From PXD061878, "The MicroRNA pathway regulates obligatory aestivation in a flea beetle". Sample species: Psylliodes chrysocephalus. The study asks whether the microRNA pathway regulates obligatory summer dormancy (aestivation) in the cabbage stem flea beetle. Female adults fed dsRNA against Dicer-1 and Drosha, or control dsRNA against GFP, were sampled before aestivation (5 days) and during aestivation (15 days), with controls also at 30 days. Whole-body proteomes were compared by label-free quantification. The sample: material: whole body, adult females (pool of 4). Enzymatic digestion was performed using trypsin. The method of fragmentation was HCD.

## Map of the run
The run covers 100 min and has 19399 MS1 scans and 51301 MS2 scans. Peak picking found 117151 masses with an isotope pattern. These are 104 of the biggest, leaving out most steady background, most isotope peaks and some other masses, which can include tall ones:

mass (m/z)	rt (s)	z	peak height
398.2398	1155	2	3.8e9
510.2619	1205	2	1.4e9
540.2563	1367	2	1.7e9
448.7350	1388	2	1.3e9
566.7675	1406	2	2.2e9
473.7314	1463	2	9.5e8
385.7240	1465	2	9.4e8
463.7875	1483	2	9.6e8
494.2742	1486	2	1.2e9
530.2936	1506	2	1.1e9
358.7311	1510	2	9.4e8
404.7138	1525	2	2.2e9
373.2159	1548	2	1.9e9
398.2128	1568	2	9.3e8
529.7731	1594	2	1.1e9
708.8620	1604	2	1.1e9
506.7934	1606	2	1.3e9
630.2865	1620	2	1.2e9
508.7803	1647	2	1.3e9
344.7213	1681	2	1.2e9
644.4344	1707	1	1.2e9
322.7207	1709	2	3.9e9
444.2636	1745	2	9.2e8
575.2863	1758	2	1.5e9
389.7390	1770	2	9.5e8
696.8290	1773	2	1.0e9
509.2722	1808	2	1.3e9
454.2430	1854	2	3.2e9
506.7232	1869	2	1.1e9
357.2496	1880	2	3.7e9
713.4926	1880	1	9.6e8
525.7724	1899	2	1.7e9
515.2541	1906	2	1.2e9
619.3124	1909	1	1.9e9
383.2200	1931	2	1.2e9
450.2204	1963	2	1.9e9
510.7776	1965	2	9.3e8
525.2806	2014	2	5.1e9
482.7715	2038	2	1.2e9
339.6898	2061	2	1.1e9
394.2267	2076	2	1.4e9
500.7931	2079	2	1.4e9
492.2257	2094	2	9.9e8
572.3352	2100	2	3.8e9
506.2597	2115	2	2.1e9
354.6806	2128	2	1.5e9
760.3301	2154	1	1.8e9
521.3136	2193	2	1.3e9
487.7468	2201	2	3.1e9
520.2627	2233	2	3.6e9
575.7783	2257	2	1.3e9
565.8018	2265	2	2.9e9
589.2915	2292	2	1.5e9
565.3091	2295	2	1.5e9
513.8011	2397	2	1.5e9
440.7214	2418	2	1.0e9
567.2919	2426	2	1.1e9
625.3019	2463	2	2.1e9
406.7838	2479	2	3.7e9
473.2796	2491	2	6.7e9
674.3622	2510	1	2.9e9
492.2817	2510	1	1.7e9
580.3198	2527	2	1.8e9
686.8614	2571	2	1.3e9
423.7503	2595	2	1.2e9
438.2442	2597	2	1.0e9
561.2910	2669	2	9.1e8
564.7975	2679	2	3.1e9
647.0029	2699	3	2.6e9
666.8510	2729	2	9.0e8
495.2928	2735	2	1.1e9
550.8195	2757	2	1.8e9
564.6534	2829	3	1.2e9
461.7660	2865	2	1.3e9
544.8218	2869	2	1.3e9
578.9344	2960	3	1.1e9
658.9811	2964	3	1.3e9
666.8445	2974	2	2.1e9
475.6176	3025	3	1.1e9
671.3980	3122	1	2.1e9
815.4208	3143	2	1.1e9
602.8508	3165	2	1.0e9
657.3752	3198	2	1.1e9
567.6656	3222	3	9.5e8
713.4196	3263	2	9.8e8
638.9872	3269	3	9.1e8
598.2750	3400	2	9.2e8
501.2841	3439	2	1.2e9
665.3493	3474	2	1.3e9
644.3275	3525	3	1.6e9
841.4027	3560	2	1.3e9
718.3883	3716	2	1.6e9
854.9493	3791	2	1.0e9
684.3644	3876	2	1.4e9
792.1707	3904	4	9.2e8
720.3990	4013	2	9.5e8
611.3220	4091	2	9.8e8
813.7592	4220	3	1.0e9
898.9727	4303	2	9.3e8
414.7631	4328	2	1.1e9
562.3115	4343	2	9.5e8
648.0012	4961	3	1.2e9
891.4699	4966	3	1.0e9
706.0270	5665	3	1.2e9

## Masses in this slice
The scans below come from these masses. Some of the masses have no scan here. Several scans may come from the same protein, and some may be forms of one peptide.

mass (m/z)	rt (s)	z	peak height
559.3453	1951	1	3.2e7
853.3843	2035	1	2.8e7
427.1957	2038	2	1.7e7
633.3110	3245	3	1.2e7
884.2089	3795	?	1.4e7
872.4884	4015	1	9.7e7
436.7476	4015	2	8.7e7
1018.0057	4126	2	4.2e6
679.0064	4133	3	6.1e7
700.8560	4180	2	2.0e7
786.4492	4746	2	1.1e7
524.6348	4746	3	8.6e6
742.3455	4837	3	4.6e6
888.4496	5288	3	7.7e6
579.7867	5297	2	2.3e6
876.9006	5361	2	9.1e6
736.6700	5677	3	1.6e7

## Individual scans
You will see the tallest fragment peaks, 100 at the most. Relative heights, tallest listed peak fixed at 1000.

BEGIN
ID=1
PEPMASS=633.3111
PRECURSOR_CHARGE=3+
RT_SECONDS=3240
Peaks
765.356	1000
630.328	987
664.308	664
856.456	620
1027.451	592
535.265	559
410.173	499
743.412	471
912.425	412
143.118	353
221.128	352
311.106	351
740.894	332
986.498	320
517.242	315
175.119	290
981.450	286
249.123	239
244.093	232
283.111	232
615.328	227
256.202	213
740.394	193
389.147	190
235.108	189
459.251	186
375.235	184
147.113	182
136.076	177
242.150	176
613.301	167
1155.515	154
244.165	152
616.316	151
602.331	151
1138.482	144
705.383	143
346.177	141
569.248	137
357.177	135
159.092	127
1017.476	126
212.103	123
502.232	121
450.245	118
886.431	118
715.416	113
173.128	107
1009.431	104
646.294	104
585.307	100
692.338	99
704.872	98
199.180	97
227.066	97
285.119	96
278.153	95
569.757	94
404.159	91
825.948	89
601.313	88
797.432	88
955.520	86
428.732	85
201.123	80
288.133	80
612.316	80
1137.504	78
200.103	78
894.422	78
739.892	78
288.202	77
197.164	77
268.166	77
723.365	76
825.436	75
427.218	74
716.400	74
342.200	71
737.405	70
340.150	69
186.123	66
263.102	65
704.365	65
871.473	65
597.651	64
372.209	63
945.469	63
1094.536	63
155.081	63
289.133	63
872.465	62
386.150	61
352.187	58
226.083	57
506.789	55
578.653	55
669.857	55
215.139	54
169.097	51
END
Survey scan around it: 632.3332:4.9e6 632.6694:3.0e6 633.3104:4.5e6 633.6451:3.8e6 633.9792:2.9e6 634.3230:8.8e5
Peak identities: 175.119 y(1) +R; 288.202 y(2) +L; 375.235 y(3) +S; 535.265 y(4) +C(cam); 664.308 y(5) +E; 765.356 y(6) +T; 912.425 y(7) +F; 1027.451 y(8) +D; 1155.515 y(9) +Q; 289.133 b(2) +KC(cam); 404.159 b(3) +D; 517.242 b(4) +L; 630.328 b(5) +L; 743.412 b(6) +L; 372.209 b(6) 2+; 871.473 b(7) +Q; 986.498 b(8) +D; 646.294 y(5)-H2O; 894.422 y(7)-H2O; 1137.504 y(9)-H2O; 1138.482 y(9)-NH3; 569.248 y(9)-H2O 2+; 386.150 b(3)-H2O; 612.316 b(5)-H2O; 613.301 b(5)-NH3; 602.331 a(5); 715.416 a(6); 173.128 int(SL-CO); 201.123 int(SL); 221.128 int(FT-CO); 235.108 int(DF-CO); 242.150 int(LQ); 244.093 int(QD); 249.123 int(FT); 263.102 int(DF); 342.200 int(DLL); 357.177 int(LQD); 389.147 int(C(cam)DL); 502.232 int(C(cam)DLL)
Candidates, best first:
  KC(cam)DLLLQDFTEC(cam)SLR: 99%
Protein: NADH dehydrogenase [ubiquinone] iron-sulfur protein 5 (PSYICH_LOCUS10408, A0A9P0D0C8)

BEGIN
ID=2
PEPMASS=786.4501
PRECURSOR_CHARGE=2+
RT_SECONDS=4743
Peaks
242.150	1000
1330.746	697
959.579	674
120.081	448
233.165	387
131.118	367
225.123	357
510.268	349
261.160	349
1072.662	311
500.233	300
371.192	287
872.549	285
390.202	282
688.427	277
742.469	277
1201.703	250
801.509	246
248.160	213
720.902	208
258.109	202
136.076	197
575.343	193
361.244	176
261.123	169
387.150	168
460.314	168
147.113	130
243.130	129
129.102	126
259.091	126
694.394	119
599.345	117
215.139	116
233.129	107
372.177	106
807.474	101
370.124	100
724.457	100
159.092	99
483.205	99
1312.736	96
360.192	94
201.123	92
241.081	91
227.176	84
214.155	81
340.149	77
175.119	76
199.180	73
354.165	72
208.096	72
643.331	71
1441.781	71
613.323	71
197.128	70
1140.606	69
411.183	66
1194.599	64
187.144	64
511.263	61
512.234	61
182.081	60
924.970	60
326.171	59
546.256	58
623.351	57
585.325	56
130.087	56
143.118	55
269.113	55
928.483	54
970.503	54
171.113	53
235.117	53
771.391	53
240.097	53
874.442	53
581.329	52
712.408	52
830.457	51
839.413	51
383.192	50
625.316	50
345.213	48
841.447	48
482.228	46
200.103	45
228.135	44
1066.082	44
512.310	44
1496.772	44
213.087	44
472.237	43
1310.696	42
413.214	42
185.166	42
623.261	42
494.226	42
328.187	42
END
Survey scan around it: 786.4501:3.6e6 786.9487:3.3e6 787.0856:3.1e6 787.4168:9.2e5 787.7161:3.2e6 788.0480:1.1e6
Peak identities: 147.113 y(1) +K; 248.160 y(2) +T; 361.244 y(3) +I; 460.314 y(4) +V; 575.343 y(5) +D; 688.427 y(6) +I; 801.509 y(7) +I; 872.549 y(8) +A; 959.579 y(9) +S; 1072.662 y(10) +L; 1201.703 y(11) +E; 1330.746 y(12) +E; 242.150 b(2) +IQ; 371.192 b(3) +E; 500.233 b(4) +E; 613.323 b(5) +L; 771.391 b(7) +SA; 129.102 y(1)-H2O; 130.087 y(1)-NH3; 1312.736 y(12)-H2O; 1441.781 y(13)-NH3; 720.902 y(13)-H2O 2+; 225.123 b(2)-NH3; 354.165 b(3)-NH3; 482.228 b(4)-H2O; 483.205 b(4)-NH3; 214.155 a(2); 472.237 a(4); 585.325 a(5); 187.144 int(IT-CO); 197.128 int(IT-H2O); 199.180 int(II-CO); 201.123 int(LS); 215.139 int(IT); 227.176 int(II); 240.097 int(QE-H2O); 241.081 int(EE-H2O); 258.109 int(QE); 259.091 int(EE); 328.187 int(IDV); 372.177 int(EEL); 387.150 int(QEE)
Candidates, best first:
  IQEELSAIIDVITK: 99%
Protein: N-acetylneuraminate lyase (PSYICH_LOCUS182, A0A9P0CFJ9)
Likely also present: FLELPYVADGLSM(ox)VIALPHEK, charge 3, m/z 786.75; its peaks: 261.160 b(2); 390.202 b(3); 413.214 y(3); 510.268 y(4); 623.351 y(5); 807.474 y(7); 1140.606 y(10); 1496.772 y(14)

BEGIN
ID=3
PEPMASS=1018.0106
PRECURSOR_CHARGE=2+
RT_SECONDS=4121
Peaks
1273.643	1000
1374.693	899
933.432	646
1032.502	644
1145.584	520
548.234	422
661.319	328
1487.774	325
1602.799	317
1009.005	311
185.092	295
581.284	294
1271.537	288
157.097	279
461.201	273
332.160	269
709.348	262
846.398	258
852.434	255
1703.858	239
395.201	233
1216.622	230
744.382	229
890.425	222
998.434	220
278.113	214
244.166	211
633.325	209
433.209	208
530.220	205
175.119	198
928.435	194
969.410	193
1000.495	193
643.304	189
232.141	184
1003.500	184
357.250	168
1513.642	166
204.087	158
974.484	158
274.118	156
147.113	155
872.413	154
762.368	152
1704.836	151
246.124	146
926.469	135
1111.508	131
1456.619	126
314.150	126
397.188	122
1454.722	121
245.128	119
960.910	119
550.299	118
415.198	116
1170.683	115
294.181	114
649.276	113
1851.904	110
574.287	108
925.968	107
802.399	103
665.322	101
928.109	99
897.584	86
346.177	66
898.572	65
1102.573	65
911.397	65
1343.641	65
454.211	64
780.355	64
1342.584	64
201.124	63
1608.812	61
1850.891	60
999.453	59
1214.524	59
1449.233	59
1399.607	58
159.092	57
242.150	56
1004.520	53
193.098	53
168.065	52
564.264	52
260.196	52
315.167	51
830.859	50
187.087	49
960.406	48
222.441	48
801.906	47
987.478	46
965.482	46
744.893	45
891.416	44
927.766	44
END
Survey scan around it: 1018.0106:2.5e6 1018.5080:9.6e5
Peak identities: 175.119 y(1) +R; 232.141 y(2) +G; 395.201 y(3) +Y; 581.284 y(4) +W; 709.348 y(5) +Q; 846.398 y(6) +H; 933.432 y(7) +S; 1032.502 y(8) +V; 1145.584 y(9) +I; 1216.622 y(10) +A; 1273.643 y(11) +G; 1374.693 y(12) +T; 1487.774 y(13) +L; 744.382 y(13) 2+; 1602.799 y(14) +D; 801.906 y(14) 2+; 1703.858 y(15) +T; 852.434 y(15) 2+; 925.968 y(16) 2+ +F; 974.484 y(17) 2+ +P; 185.092 b(2) +SP; 332.160 b(3) +F; 433.209 b(4) +T; 548.234 b(5) +D; 661.319 b(6) +L; 762.368 b(7) +T; 890.425 b(9) +GA; 1003.500 b(10) +I; 1102.573 b(11) +V; 1454.722 b(14) +SHQ; 564.264 y(4)-NH3; 965.482 y(17)-H2O 2+; 314.150 b(3)-H2O; 415.198 b(4)-H2O; 530.220 b(5)-H2O; 643.304 b(6)-H2O; 872.413 b(9)-H2O; 157.097 a(2); 633.325 a(6); 1009.005 p-H2O 2+; 242.150 int(GAI); 245.128 int(PF); 346.177 int(PFT); 461.201 int(PFTD); 574.287 int(PFTDL); 159.092 imm W; 926.469 y(16) 2+ 13C
Candidates, best first:
  SPFTDLTGAIVSHQWYGR: 99%
Protein: NADH dehydrogenase [ubiquinone] iron-sulfur protein 5 (PSYICH_LOCUS10408, A0A9P0D0C8)

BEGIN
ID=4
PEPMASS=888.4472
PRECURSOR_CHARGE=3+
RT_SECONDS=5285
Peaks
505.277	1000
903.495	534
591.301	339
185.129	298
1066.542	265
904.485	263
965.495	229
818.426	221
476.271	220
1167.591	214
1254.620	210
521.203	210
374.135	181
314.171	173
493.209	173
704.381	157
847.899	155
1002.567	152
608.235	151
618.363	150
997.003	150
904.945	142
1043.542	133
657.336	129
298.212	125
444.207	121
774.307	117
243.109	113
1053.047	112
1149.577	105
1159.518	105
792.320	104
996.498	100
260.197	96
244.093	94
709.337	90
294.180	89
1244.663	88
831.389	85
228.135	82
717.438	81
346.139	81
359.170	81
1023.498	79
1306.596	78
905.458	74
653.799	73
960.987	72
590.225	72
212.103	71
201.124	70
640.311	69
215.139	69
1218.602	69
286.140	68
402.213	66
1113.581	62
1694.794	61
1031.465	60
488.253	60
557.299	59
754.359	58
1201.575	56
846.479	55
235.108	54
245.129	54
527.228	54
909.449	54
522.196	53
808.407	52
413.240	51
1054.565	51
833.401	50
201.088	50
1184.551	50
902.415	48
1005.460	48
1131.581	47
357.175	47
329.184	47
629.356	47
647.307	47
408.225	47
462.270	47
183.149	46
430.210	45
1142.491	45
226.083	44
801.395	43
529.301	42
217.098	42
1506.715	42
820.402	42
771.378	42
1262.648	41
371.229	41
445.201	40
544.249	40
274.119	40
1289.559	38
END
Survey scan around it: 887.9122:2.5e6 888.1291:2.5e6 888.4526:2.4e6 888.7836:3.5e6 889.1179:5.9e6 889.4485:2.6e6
Peak identities: 294.180 y(2) +FK; 408.225 y(3) +N; 505.277 y(4) +P; 618.363 y(5) +I; 717.438 y(6) +V; 846.479 y(7) +E; 903.495 y(8) +G; 1002.567 y(9) +V; 1244.663 y(11) +NQ; 274.119 b(2) +WS; 430.210 b(4) +GV; 544.249 b(5) +N; 657.336 b(6) +I; 771.378 b(7) +N; 902.415 b(8) +M; 1031.465 b(9) +E; 1159.518 b(10) +Q; 1306.596 b(11) +F; 488.253 y(4)-NH3; 1113.581 y(10)-NH3; 557.299 y(10)-NH3 2+; 527.228 b(5)-NH3; 640.311 b(6)-NH3; 754.359 b(7)-NH3; 1142.491 b(10)-NH3; 1289.559 b(11)-NH3; 402.213 a(4); 286.140 int(VGE); 359.170 int(PNF)
Candidates, best first:
  WSGVNINMEQFLNQVGEVIPNFK: 99%
Protein: N-acetylneuraminate lyase (PSYICH_LOCUS182, A0A9P0CFJ9)

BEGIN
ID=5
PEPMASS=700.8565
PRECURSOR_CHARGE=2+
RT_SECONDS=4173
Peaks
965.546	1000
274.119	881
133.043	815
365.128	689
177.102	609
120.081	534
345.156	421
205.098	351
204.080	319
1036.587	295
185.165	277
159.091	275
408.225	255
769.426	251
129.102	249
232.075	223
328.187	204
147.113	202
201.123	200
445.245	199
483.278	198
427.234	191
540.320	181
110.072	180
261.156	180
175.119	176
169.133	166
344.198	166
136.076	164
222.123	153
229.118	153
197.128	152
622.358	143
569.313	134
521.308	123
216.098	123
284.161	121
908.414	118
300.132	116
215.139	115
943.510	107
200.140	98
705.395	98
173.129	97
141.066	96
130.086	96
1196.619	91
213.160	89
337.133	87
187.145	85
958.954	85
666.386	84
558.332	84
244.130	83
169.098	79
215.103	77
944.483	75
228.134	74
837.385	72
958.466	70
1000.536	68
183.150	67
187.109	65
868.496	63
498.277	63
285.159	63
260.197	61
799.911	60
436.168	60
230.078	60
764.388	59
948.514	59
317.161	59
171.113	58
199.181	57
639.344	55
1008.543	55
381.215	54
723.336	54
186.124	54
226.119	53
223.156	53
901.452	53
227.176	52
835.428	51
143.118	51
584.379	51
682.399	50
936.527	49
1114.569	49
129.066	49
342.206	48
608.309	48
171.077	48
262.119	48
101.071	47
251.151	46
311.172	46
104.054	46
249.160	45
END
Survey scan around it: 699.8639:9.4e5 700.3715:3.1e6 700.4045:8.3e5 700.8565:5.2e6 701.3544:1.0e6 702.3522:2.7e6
Peak identities: 147.113 y(1) +K; 261.156 y(2) +N; 408.225 y(3) +F; 521.308 y(4) +I; 622.358 y(5) +T; 769.426 y(6) +F; 868.496 y(7) +V; 965.546 y(8) +P; 483.278 y(8) 2+; 1036.587 y(9) +A; 1196.619 y(10) +C(cam); 205.098 b(2) +GF; 365.128 b(3) +C(cam); 436.168 b(4) +A; 129.102 y(1)-H2O; 130.086 y(1)-NH3; 244.130 y(2)-NH3; 948.514 y(8)-NH3; 177.102 a(2); 337.133 a(3); 344.198 int(PVF); 445.245 int(PVFT); 558.332 int(PVFTI); 705.395 int(PVFTIF); 120.081 imm F; 133.043 imm C(cam)
Candidates, best first:
  GFC(cam)APVFTIFNK: 99%
Protein: N-acetylneuraminate lyase (PSYICH_LOCUS182, A0A9P0CFJ9)

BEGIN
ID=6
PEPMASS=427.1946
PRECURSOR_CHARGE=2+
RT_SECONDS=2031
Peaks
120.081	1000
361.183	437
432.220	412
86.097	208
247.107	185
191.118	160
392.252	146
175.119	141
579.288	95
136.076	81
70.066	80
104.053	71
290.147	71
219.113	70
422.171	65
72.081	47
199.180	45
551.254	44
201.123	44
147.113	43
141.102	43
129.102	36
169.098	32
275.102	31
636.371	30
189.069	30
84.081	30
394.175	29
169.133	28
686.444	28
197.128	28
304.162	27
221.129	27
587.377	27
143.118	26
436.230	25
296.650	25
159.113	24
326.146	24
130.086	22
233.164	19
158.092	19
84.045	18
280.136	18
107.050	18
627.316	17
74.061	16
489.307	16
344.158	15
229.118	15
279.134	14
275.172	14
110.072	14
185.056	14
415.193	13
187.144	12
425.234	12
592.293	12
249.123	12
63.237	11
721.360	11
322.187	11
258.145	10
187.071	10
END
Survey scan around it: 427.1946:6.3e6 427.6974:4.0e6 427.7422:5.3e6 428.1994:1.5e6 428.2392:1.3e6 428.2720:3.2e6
Peak identities: 175.119 y(1) +R; 304.162 y(2) +E; 361.183 y(3) +G; 432.220 y(4) +A; 579.288 y(5) +F; 290.147 y(5) 2+; 275.102 b(2) +(pyro)-QY; 422.171 b(3) +F; 158.092 y(1)-NH3; 344.158 y(3)-NH3; 415.193 y(4)-NH3; 84.045 a(1); 247.107 a(2); 394.175 a(3); 187.071 int(GE); 191.118 int(FA-CO); 219.113 int(FA); 120.081 imm F; 136.076 imm Y
Candidates, best first:
  (pyro)-QYFAGER: 99%
Protein: NADH dehydrogenase [ubiquinone] iron-sulfur protein 5 (PSYICH_LOCUS10408, A0A9P0D0C8)

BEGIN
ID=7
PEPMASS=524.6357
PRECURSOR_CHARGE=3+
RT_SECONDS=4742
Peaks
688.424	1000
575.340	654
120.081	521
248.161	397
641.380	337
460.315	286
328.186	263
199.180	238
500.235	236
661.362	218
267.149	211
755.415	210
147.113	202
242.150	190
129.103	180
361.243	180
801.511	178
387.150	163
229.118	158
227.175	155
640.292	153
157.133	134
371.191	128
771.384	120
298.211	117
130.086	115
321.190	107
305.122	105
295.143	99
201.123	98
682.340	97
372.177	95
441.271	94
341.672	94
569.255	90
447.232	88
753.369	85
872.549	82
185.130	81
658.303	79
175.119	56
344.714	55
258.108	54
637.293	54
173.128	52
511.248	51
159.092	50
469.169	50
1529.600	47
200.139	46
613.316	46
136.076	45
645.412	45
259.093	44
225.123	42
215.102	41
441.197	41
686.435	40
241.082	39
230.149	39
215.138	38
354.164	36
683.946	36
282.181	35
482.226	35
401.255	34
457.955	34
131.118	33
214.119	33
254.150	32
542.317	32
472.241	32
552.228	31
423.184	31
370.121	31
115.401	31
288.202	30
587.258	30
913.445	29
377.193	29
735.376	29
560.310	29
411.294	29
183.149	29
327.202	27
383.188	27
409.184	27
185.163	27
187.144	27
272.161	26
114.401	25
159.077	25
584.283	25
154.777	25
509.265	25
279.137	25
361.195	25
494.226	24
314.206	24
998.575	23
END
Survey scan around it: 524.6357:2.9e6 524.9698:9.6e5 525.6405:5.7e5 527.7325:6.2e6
The same neutral mass as scan 2, at another charge and at about the same time. Shared peaks include that scan's y(1), y(2), y(3), y(4), y(5), y(6), y(7) and y(8).
Peak identities: 147.113 y(1) +K; 248.161 y(2) +T; 361.243 y(3) +I; 460.315 y(4) +V; 575.340 y(5) +D; 688.424 y(6) +I; 344.714 y(6) 2+; 801.511 y(7) +I; 401.255 y(7) 2+; 872.549 y(8) +A; 242.150 b(2) +IQ; 371.191 b(3) +E; 500.235 b(4) +E; 613.316 b(5) +L; 771.384 b(7) +SA; 129.103 y(1)-H2O; 130.086 y(1)-NH3; 230.149 y(2)-H2O; 225.123 b(2)-NH3; 354.164 b(3)-NH3; 482.226 b(4)-H2O; 682.340 b(6)-H2O; 753.369 b(7)-H2O; 472.241 a(4); 157.133 int(AI-CO); 159.077 int(SA); 173.128 int(LS-CO); 185.130 int(AI); 187.144 int(IT-CO); 199.180 int(II-CO); 201.123 int(LS); 215.102 int(DV); 215.138 int(IT); 227.175 int(II); 229.118 int(ID); 241.082 int(EE-H2O); 254.150 int(LSA-H2O); 258.108 int(QE); 259.093 int(EE); 272.161 int(LSA); 298.211 int(AII); 314.206 int(VIT); 328.186 int(IDV); 372.177 int(EEL); 387.150 int(QEE); 441.271 int(IIDV)
Candidates, best first:
  IQEELSAIIDVITK: 99%
Protein: N-acetylneuraminate lyase (PSYICH_LOCUS182, A0A9P0CFJ9)

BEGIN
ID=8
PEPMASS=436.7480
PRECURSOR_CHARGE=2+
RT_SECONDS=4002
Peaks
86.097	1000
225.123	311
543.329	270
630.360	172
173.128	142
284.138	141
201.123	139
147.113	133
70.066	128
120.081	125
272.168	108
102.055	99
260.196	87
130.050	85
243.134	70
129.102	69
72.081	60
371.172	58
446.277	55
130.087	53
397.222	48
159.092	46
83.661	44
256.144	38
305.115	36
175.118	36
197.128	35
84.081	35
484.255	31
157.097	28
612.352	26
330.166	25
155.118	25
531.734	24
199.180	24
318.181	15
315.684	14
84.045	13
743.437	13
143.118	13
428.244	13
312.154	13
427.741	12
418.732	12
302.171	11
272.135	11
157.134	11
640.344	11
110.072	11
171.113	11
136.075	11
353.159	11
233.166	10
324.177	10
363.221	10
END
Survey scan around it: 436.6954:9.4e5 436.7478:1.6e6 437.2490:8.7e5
Peak identities: 147.113 y(1) +K; 260.196 y(2) +L; 446.277 y(3) +W; 543.329 y(4) +P; 272.168 y(4) 2+; 630.360 y(5) +S; 315.684 y(5) 2+; 130.050 b(1) +(ac)-S; 243.134 b(2) +L; 330.166 b(3) +S; 129.102 y(1)-H2O; 130.087 y(1)-NH3; 612.352 y(5)-H2O; 363.221 y(6)-H2O 2+; 225.123 b(2)-H2O; 312.154 b(3)-H2O; 102.055 a(1); 302.171 a(3); 427.741 p-H2O 2+; 173.128 int(LS-CO); 201.123 int(LS); 256.144 int(PW-CO); 284.138 int(PW); 353.159 int(SPW-H2O); 371.172 int(SPW); 397.222 int(PWL); 484.255 int(LSPW); 70.066 imm P; 84.081 imm K-NH3; 86.097 imm L/I; 159.092 imm W; 428.244 p-H2O 2+ 13C
Candidates, best first:
  (ac)-SLSPWLK: 99%
Protein: NADH dehydrogenase [ubiquinone] iron-sulfur protein 5 (PSYICH_LOCUS10408, A0A9P0D0C8)

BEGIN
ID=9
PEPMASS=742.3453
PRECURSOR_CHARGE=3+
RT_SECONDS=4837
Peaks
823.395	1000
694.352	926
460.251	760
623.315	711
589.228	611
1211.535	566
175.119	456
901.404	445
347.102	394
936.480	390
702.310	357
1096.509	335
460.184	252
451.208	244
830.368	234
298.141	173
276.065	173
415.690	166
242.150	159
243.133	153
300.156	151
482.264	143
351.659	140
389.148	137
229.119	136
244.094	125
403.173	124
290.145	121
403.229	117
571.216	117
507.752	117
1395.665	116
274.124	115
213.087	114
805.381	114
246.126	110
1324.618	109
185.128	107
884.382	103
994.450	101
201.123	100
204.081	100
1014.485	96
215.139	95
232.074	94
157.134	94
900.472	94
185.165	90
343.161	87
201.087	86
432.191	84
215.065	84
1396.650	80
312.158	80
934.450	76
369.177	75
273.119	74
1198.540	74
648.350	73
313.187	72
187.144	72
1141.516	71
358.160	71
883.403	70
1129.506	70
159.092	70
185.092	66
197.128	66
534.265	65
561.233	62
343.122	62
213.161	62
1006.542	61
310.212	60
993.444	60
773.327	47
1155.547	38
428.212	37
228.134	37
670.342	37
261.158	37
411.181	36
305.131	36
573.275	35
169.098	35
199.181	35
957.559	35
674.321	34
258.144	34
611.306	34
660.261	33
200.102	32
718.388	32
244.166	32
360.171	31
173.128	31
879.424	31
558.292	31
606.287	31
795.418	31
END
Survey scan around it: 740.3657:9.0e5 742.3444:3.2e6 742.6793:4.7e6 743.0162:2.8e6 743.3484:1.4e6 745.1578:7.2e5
Peak identities: 175.119 y(1) +R; 290.145 y(2) +D; 403.229 y(3) +L; 460.251 y(4) +G; 623.315 y(5) +Y; 312.158 y(5) 2+; 694.352 y(6) +A; 823.395 y(7) +E; 936.480 y(8) +L; 1096.509 y(9) +C(cam); 1211.535 y(10) +D; 1324.618 y(11) +L; 1395.665 y(12) +A; 232.074 b(2) +C(cam)A; 347.102 b(3) +D; 460.184 b(4) +L; 589.228 b(5) +E; 702.310 b(6) +L; 830.368 b(7) +Q; 901.404 b(8) +A; 1014.485 b(9) +L; 1129.506 b(10) +D; 273.119 y(2)-NH3; 606.287 y(5)-NH3; 805.381 y(7)-H2O; 571.216 b(5)-H2O; 883.403 b(8)-H2O; 884.382 b(8)-NH3; 204.081 a(2); 432.191 a(4); 561.233 a(5); 674.321 a(6); 157.134 int(AL-CO); 185.128 int(AL); 200.102 int(QA); 201.087 int(EA); 201.123 int(DL-CO); 215.139 int(LE-CO); 229.119 int(DL); 242.150 int(LQ); 243.133 int(LE); 246.126 int(C(cam)L-CO); 274.124 int(C(cam)L); 276.065 int(DC(cam)); 300.156 int(ADL); 313.187 int(LQA); 358.160 int(DLE); 389.148 int(LDC(cam)); 428.212 int(QALD)
Candidates, best first:
  C(cam)ADLELQALDC(cam)LEAYGLDR: 99%
Protein: NADH dehydrogenase [ubiquinone] iron-sulfur protein 5 (PSYICH_LOCUS10408, A0A9P0D0C8)

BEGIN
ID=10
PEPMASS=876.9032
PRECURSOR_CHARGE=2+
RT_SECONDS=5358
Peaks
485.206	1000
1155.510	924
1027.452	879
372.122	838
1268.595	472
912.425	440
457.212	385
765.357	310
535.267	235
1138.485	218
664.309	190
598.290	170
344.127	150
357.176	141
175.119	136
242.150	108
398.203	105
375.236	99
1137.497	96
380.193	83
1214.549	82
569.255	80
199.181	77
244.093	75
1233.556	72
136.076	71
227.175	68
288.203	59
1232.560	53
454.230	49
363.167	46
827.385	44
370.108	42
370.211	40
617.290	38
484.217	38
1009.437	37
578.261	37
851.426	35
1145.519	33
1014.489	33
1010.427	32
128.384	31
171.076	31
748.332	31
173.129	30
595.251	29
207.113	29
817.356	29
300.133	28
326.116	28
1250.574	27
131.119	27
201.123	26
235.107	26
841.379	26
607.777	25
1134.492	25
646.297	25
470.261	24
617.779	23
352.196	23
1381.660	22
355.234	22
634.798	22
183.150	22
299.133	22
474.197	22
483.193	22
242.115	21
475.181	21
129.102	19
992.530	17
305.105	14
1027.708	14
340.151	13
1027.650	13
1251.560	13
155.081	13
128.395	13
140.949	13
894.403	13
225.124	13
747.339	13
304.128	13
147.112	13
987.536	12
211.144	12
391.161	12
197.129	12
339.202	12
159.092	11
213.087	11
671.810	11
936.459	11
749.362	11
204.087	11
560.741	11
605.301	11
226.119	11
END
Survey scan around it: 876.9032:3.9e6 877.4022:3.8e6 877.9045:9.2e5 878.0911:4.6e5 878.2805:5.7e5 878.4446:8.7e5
Against scan 1, this peptide measures about 145.12 Da lighter. The peaks in common include scan 1's y(2), y(3), y(4), y(5), y(6), y(7), y(8) and y(9). Moved by the same mass: scan 1's b(4) to 372.122 (b(3) here), b(5) to 485.206 (b(4) here), b(6) to 598.290 (b(5) here), b(8) to 841.379 (b(7) here).
Peak identities: 175.119 y(1) +R; 288.203 y(2) +L; 375.236 y(3) +S; 535.267 y(4) +C(cam); 664.309 y(5) +E; 765.357 y(6) +T; 912.425 y(7) +F; 1027.452 y(8) +D; 1155.510 y(9) +Q; 578.261 y(9) 2+; 1268.595 y(10) +L; 634.798 y(10) 2+; 372.122 b(3) +C(pyrocam)DL; 485.206 b(4) +L; 598.290 b(5) +L; 841.379 b(7) +QD; 646.297 y(5)-H2O; 747.339 y(6)-H2O; 748.332 y(6)-NH3; 1009.437 y(8)-H2O; 1010.427 y(8)-NH3; 1137.497 y(9)-H2O; 1138.485 y(9)-NH3; 569.255 y(9)-H2O 2+; 1250.574 y(10)-H2O; 1251.560 y(10)-NH3; 344.127 a(3); 457.212 a(4); 173.129 int(SL-CO); 199.181 int(LL-CO); 201.123 int(SL); 227.175 int(LL); 242.150 int(LQ); 244.093 int(QD); 355.234 int(LLQ); 357.176 int(LQD); 391.161 int(QDF); 470.261 int(LLQD)
Candidates, best first:
  C(pyrocam)DLLLQDFTEC(cam)SLR: 70%
Protein: NADH dehydrogenase [ubiquinone] iron-sulfur protein 5 (PSYICH_LOCUS10408, A0A9P0D0C8), if the peptide is right

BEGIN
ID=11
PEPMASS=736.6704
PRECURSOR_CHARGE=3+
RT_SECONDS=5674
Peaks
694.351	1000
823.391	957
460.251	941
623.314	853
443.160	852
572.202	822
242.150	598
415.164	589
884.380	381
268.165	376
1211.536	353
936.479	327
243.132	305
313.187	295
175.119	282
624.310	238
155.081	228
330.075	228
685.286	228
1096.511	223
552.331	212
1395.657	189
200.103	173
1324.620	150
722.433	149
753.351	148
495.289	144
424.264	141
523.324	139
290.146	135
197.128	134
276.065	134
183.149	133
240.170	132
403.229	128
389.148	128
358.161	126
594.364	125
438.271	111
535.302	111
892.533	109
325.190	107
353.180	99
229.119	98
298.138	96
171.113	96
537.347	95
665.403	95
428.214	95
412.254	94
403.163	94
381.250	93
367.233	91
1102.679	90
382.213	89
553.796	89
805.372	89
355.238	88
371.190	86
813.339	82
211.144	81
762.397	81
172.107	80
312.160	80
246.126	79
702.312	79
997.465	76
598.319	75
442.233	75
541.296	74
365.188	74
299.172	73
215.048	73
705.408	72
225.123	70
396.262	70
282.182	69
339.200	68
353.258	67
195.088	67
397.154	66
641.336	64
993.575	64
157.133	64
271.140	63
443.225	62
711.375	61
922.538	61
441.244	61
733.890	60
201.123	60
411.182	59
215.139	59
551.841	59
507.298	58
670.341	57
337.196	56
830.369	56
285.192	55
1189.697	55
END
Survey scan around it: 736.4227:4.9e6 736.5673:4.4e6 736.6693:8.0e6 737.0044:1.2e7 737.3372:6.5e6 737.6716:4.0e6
Relative to scan 9, this peptide measures about 17.02 Da lighter. The peaks in common include that scan's y(5) 2+, y(6), y(7), y(8), y(9), y(10), y(11) and y(12). Moved by the same mass: scan 9's b(2) to 215.048, b(3) to 330.075, b(4) to 443.160, b(5) to 572.202, b(6) to 685.286.
Peak identities: 175.119 y(1) +R; 290.146 y(2) +D; 403.229 y(3) +L; 460.251 y(4) +G; 623.314 y(5) +Y; 312.160 y(5) 2+; 694.351 y(6) +A; 823.391 y(7) +E; 936.479 y(8) +L; 1096.511 y(9) +C(cam); 1211.536 y(10) +D; 1324.620 y(11) +L; 1395.657 y(12) +A; 215.048 b(2) +C(pyrocam)A; 330.075 b(3) +D; 443.160 b(4) +L; 572.202 b(5) +E; 685.286 b(6) +L; 813.339 b(7) +Q; 884.380 b(8) +A; 997.465 b(9) +L; 443.225 y(4)-NH3; 753.351 y(13)-H2O 2+; 415.164 a(4); 171.113 int(GL); 172.107 int(QA-CO); 200.103 int(QA); 201.123 int(DL-CO); 215.139 int(LE-CO); 225.123 int(LE-H2O); 229.119 int(DL); 242.150 int(LQ); 243.132 int(LE); 276.065 int(DC(cam)); 313.187 int(LQA); 353.180 int(ELQ-H2O); 358.161 int(DLE); 371.190 int(ELQ); 389.148 int(LDC(cam)); 403.163 int(C(cam)LE); 428.214 int(QALD); 442.233 int(ELQA)
Candidates, best first:
  C(pyrocam)ADLELQALDC(cam)LEAYGLDR: 75%
Protein: NADH dehydrogenase [ubiquinone] iron-sulfur protein 5 (PSYICH_LOCUS10408, A0A9P0D0C8), if the peptide is right

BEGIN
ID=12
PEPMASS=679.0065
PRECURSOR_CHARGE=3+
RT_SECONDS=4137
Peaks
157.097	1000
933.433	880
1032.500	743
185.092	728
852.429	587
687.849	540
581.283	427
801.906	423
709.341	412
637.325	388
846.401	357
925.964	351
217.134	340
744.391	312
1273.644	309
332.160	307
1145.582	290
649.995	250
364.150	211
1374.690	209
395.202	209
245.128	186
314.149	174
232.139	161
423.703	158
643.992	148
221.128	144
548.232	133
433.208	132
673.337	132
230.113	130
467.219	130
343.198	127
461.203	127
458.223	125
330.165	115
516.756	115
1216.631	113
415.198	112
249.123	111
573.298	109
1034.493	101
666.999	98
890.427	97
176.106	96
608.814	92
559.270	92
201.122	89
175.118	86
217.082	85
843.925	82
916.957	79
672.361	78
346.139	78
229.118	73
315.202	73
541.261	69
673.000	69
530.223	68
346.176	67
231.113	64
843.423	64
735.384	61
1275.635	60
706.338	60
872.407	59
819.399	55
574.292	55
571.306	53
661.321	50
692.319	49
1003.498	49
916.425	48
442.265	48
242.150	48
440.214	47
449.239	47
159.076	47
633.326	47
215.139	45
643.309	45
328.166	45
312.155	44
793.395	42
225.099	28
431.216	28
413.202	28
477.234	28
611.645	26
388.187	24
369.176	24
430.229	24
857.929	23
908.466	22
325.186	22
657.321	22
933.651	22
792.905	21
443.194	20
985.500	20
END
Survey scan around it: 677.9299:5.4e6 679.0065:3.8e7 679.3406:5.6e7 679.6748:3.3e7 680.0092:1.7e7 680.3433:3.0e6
The same neutral mass as scan 3, at another charge and at about the same time. The peaks in common include that scan's y(9), y(10), y(11), y(12), y(13) 2+, y(14) 2+, y(15) 2+ and y(16) 2+.
Peak identities: 175.118 y(1) +R; 232.139 y(2) +G; 395.202 y(3) +Y; 581.283 y(4) +W; 709.341 y(5) +Q; 846.401 y(6) +H; 423.703 y(6) 2+; 933.433 y(7) +S; 467.219 y(7) 2+; 1032.500 y(8) +V; 516.756 y(8) 2+; 1145.582 y(9) +I; 573.298 y(9) 2+; 1216.631 y(10) +A; 608.814 y(10) 2+; 1273.644 y(11) +G; 637.325 y(11) 2+; 1374.690 y(12) +T; 687.849 y(12) 2+; 744.391 y(13) 2+ +L; 801.906 y(14) 2+ +D; 852.429 y(15) 2+ +T; 925.964 y(16) 2+ +F; 649.995 y(17) 3+ +P; 185.092 b(2) +SP; 332.160 b(3) +F; 433.208 b(4) +T; 548.232 b(5) +D; 661.321 b(6) +L; 890.427 b(9) +TGA; 692.319 y(5)-NH3; 735.384 y(13)-H2O 2+; 792.905 y(14)-H2O 2+; 793.395 y(14)-NH3 2+; 843.423 y(15)-H2O 2+; 916.957 y(16)-H2O 2+; 314.149 b(3)-H2O; 415.198 b(4)-H2O; 530.223 b(5)-H2O; 643.309 b(6)-H2O; 872.407 b(9)-H2O; 985.500 b(10)-H2O; 157.097 a(2); 633.326 a(6); 673.000 p-H2O 3+; 159.076 int(TG); 201.122 int(DL-CO); 215.139 int(LT); 217.082 int(TD); 217.134 int(PF-CO); 221.128 int(FT-CO); 225.099 int(SH); 229.118 int(DL); 230.113 int(TGA); 231.113 int(FT-H2O); 242.150 int(GAI); 245.128 int(PF); 249.123 int(FT); 312.155 int(TDL-H2O); 328.166 int(PFT-H2O); 330.165 int(TDL); 343.198 int(LTGA); 346.139 int(FTD-H2O); 346.176 int(PFT); 364.150 int(FTD); 431.216 int(TDLT); 461.203 int(PFTD); 477.234 int(FTDL); 673.337 p-H2O 3+ 13C; 843.925 y(15)-H2O 2+ 13C
Candidates, best first:
  SPFTDLTGAIVSHQWYGR: 99%
Protein: NADH dehydrogenase [ubiquinone] iron-sulfur protein 5 (PSYICH_LOCUS10408, A0A9P0D0C8)

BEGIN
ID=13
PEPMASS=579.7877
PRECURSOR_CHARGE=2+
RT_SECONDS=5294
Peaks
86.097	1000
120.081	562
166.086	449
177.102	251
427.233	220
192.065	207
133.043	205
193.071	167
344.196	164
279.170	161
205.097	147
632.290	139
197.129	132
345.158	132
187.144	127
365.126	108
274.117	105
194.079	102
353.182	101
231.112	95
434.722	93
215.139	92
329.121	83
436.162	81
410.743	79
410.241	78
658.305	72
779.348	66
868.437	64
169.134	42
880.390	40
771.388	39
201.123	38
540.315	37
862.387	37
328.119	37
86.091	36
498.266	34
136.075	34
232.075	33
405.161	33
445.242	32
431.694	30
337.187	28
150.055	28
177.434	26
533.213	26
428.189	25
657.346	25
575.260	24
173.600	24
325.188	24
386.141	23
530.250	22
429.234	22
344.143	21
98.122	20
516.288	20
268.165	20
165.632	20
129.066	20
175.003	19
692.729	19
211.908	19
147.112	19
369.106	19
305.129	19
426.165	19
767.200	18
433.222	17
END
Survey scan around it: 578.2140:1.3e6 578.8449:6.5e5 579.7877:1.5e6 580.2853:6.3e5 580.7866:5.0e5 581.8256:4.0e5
Compared with scan 5, this peptide measures about 242.14 Da lighter. The peaks in common include scan 5's b(2), b(3) and b(4). Moved by the same mass: scan 5's y(3) to 166.086 (y(1) here), y(4) to 279.170 (y(2) here).
Peak identities: 166.086 y(1) +F; 279.170 y(2) +I; 205.097 b(2) +GF; 365.126 b(3) +C(cam); 436.162 b(4) +A; 533.213 b(5) +P; 632.290 b(6) +V; 779.348 b(7) +F; 880.390 b(8) +T; 862.387 b(8)-H2O; 177.102 a(2); 169.134 int(PV-CO); 187.144 int(TI-CO); 197.129 int(PV); 215.139 int(TI); 232.075 int(C(cam)A); 268.165 int(APV); 344.196 int(PVF); 445.242 int(PVFT); 86.097 imm L/I; 120.081 imm F; 133.043 imm C(cam)
Candidates, best first:
  GFC(cam)APVFTIF: 99%
Protein: N-acetylneuraminate lyase (PSYICH_LOCUS182, A0A9P0CFJ9)

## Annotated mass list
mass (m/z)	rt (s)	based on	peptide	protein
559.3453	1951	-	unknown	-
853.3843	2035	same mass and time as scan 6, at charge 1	(pyro)-QYFAGER	NADH dehydrogenase [ubiquinone] iron-sulfur protein 5 (A0A9P0D0C8)
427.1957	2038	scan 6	(pyro)-QYFAGER	NADH dehydrogenase [ubiquinone] iron-sulfur protein 5 (A0A9P0D0C8)
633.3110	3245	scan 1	KC(cam)DLLLQDFTEC(cam)SLR	NADH dehydrogenase [ubiquinone] iron-sulfur protein 5 (A0A9P0D0C8)
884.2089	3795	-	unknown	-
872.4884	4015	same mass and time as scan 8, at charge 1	(ac)-SLSPWLK	NADH dehydrogenase [ubiquinone] iron-sulfur protein 5 (A0A9P0D0C8)
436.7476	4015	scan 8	(ac)-SLSPWLK	NADH dehydrogenase [ubiquinone] iron-sulfur protein 5 (A0A9P0D0C8)
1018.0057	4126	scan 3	SPFTDLTGAIVSHQWYGR	NADH dehydrogenase [ubiquinone] iron-sulfur protein 5 (A0A9P0D0C8)
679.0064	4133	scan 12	SPFTDLTGAIVSHQWYGR	NADH dehydrogenase [ubiquinone] iron-sulfur protein 5 (A0A9P0D0C8)
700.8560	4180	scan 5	GFC(cam)APVFTIFNK	N-acetylneuraminate lyase (A0A9P0CFJ9)
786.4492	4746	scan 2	IQEELSAIIDVITK	N-acetylneuraminate lyase (A0A9P0CFJ9)
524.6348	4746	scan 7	IQEELSAIIDVITK	N-acetylneuraminate lyase (A0A9P0CFJ9)
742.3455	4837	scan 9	C(cam)ADLELQALDC(cam)LEAYGLDR	NADH dehydrogenase [ubiquinone] iron-sulfur protein 5 (A0A9P0D0C8)
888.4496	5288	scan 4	WSGVNINMEQFLNQVGEVIPNFK	N-acetylneuraminate lyase (A0A9P0CFJ9)
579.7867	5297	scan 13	GFC(cam)APVFTIF	N-acetylneuraminate lyase (A0A9P0CFJ9)
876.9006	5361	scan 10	C(pyrocam)DLLLQDFTEC(cam)SLR (uncertain)	NADH dehydrogenase [ubiquinone] iron-sulfur protein 5 (A0A9P0D0C8), if the peptide is right
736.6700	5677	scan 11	C(pyrocam)ADLELQALDC(cam)LEAYGLDR (uncertain)	NADH dehydrogenase [ubiquinone] iron-sulfur protein 5 (A0A9P0D0C8), if the peptide is right

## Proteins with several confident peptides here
- Scans 1, 3, 6, 8, 9 and 12: 5 peptides of NADH dehydrogenase [ubiquinone] iron-sulfur protein 5 (PSYICH_LOCUS10408, A0A9P0D0C8). These scans cover residues 2-45, 49-63 and 80-86 of its 101 residues. Scans 10 and 11 may belong here too.
- Scans 2, 4, 5, 7 and 13: 4 peptides of N-acetylneuraminate lyase (PSYICH_LOCUS182, A0A9P0CFJ9). These scans cover residues 8-19, 145-167 and 241-254 of its 302 residues.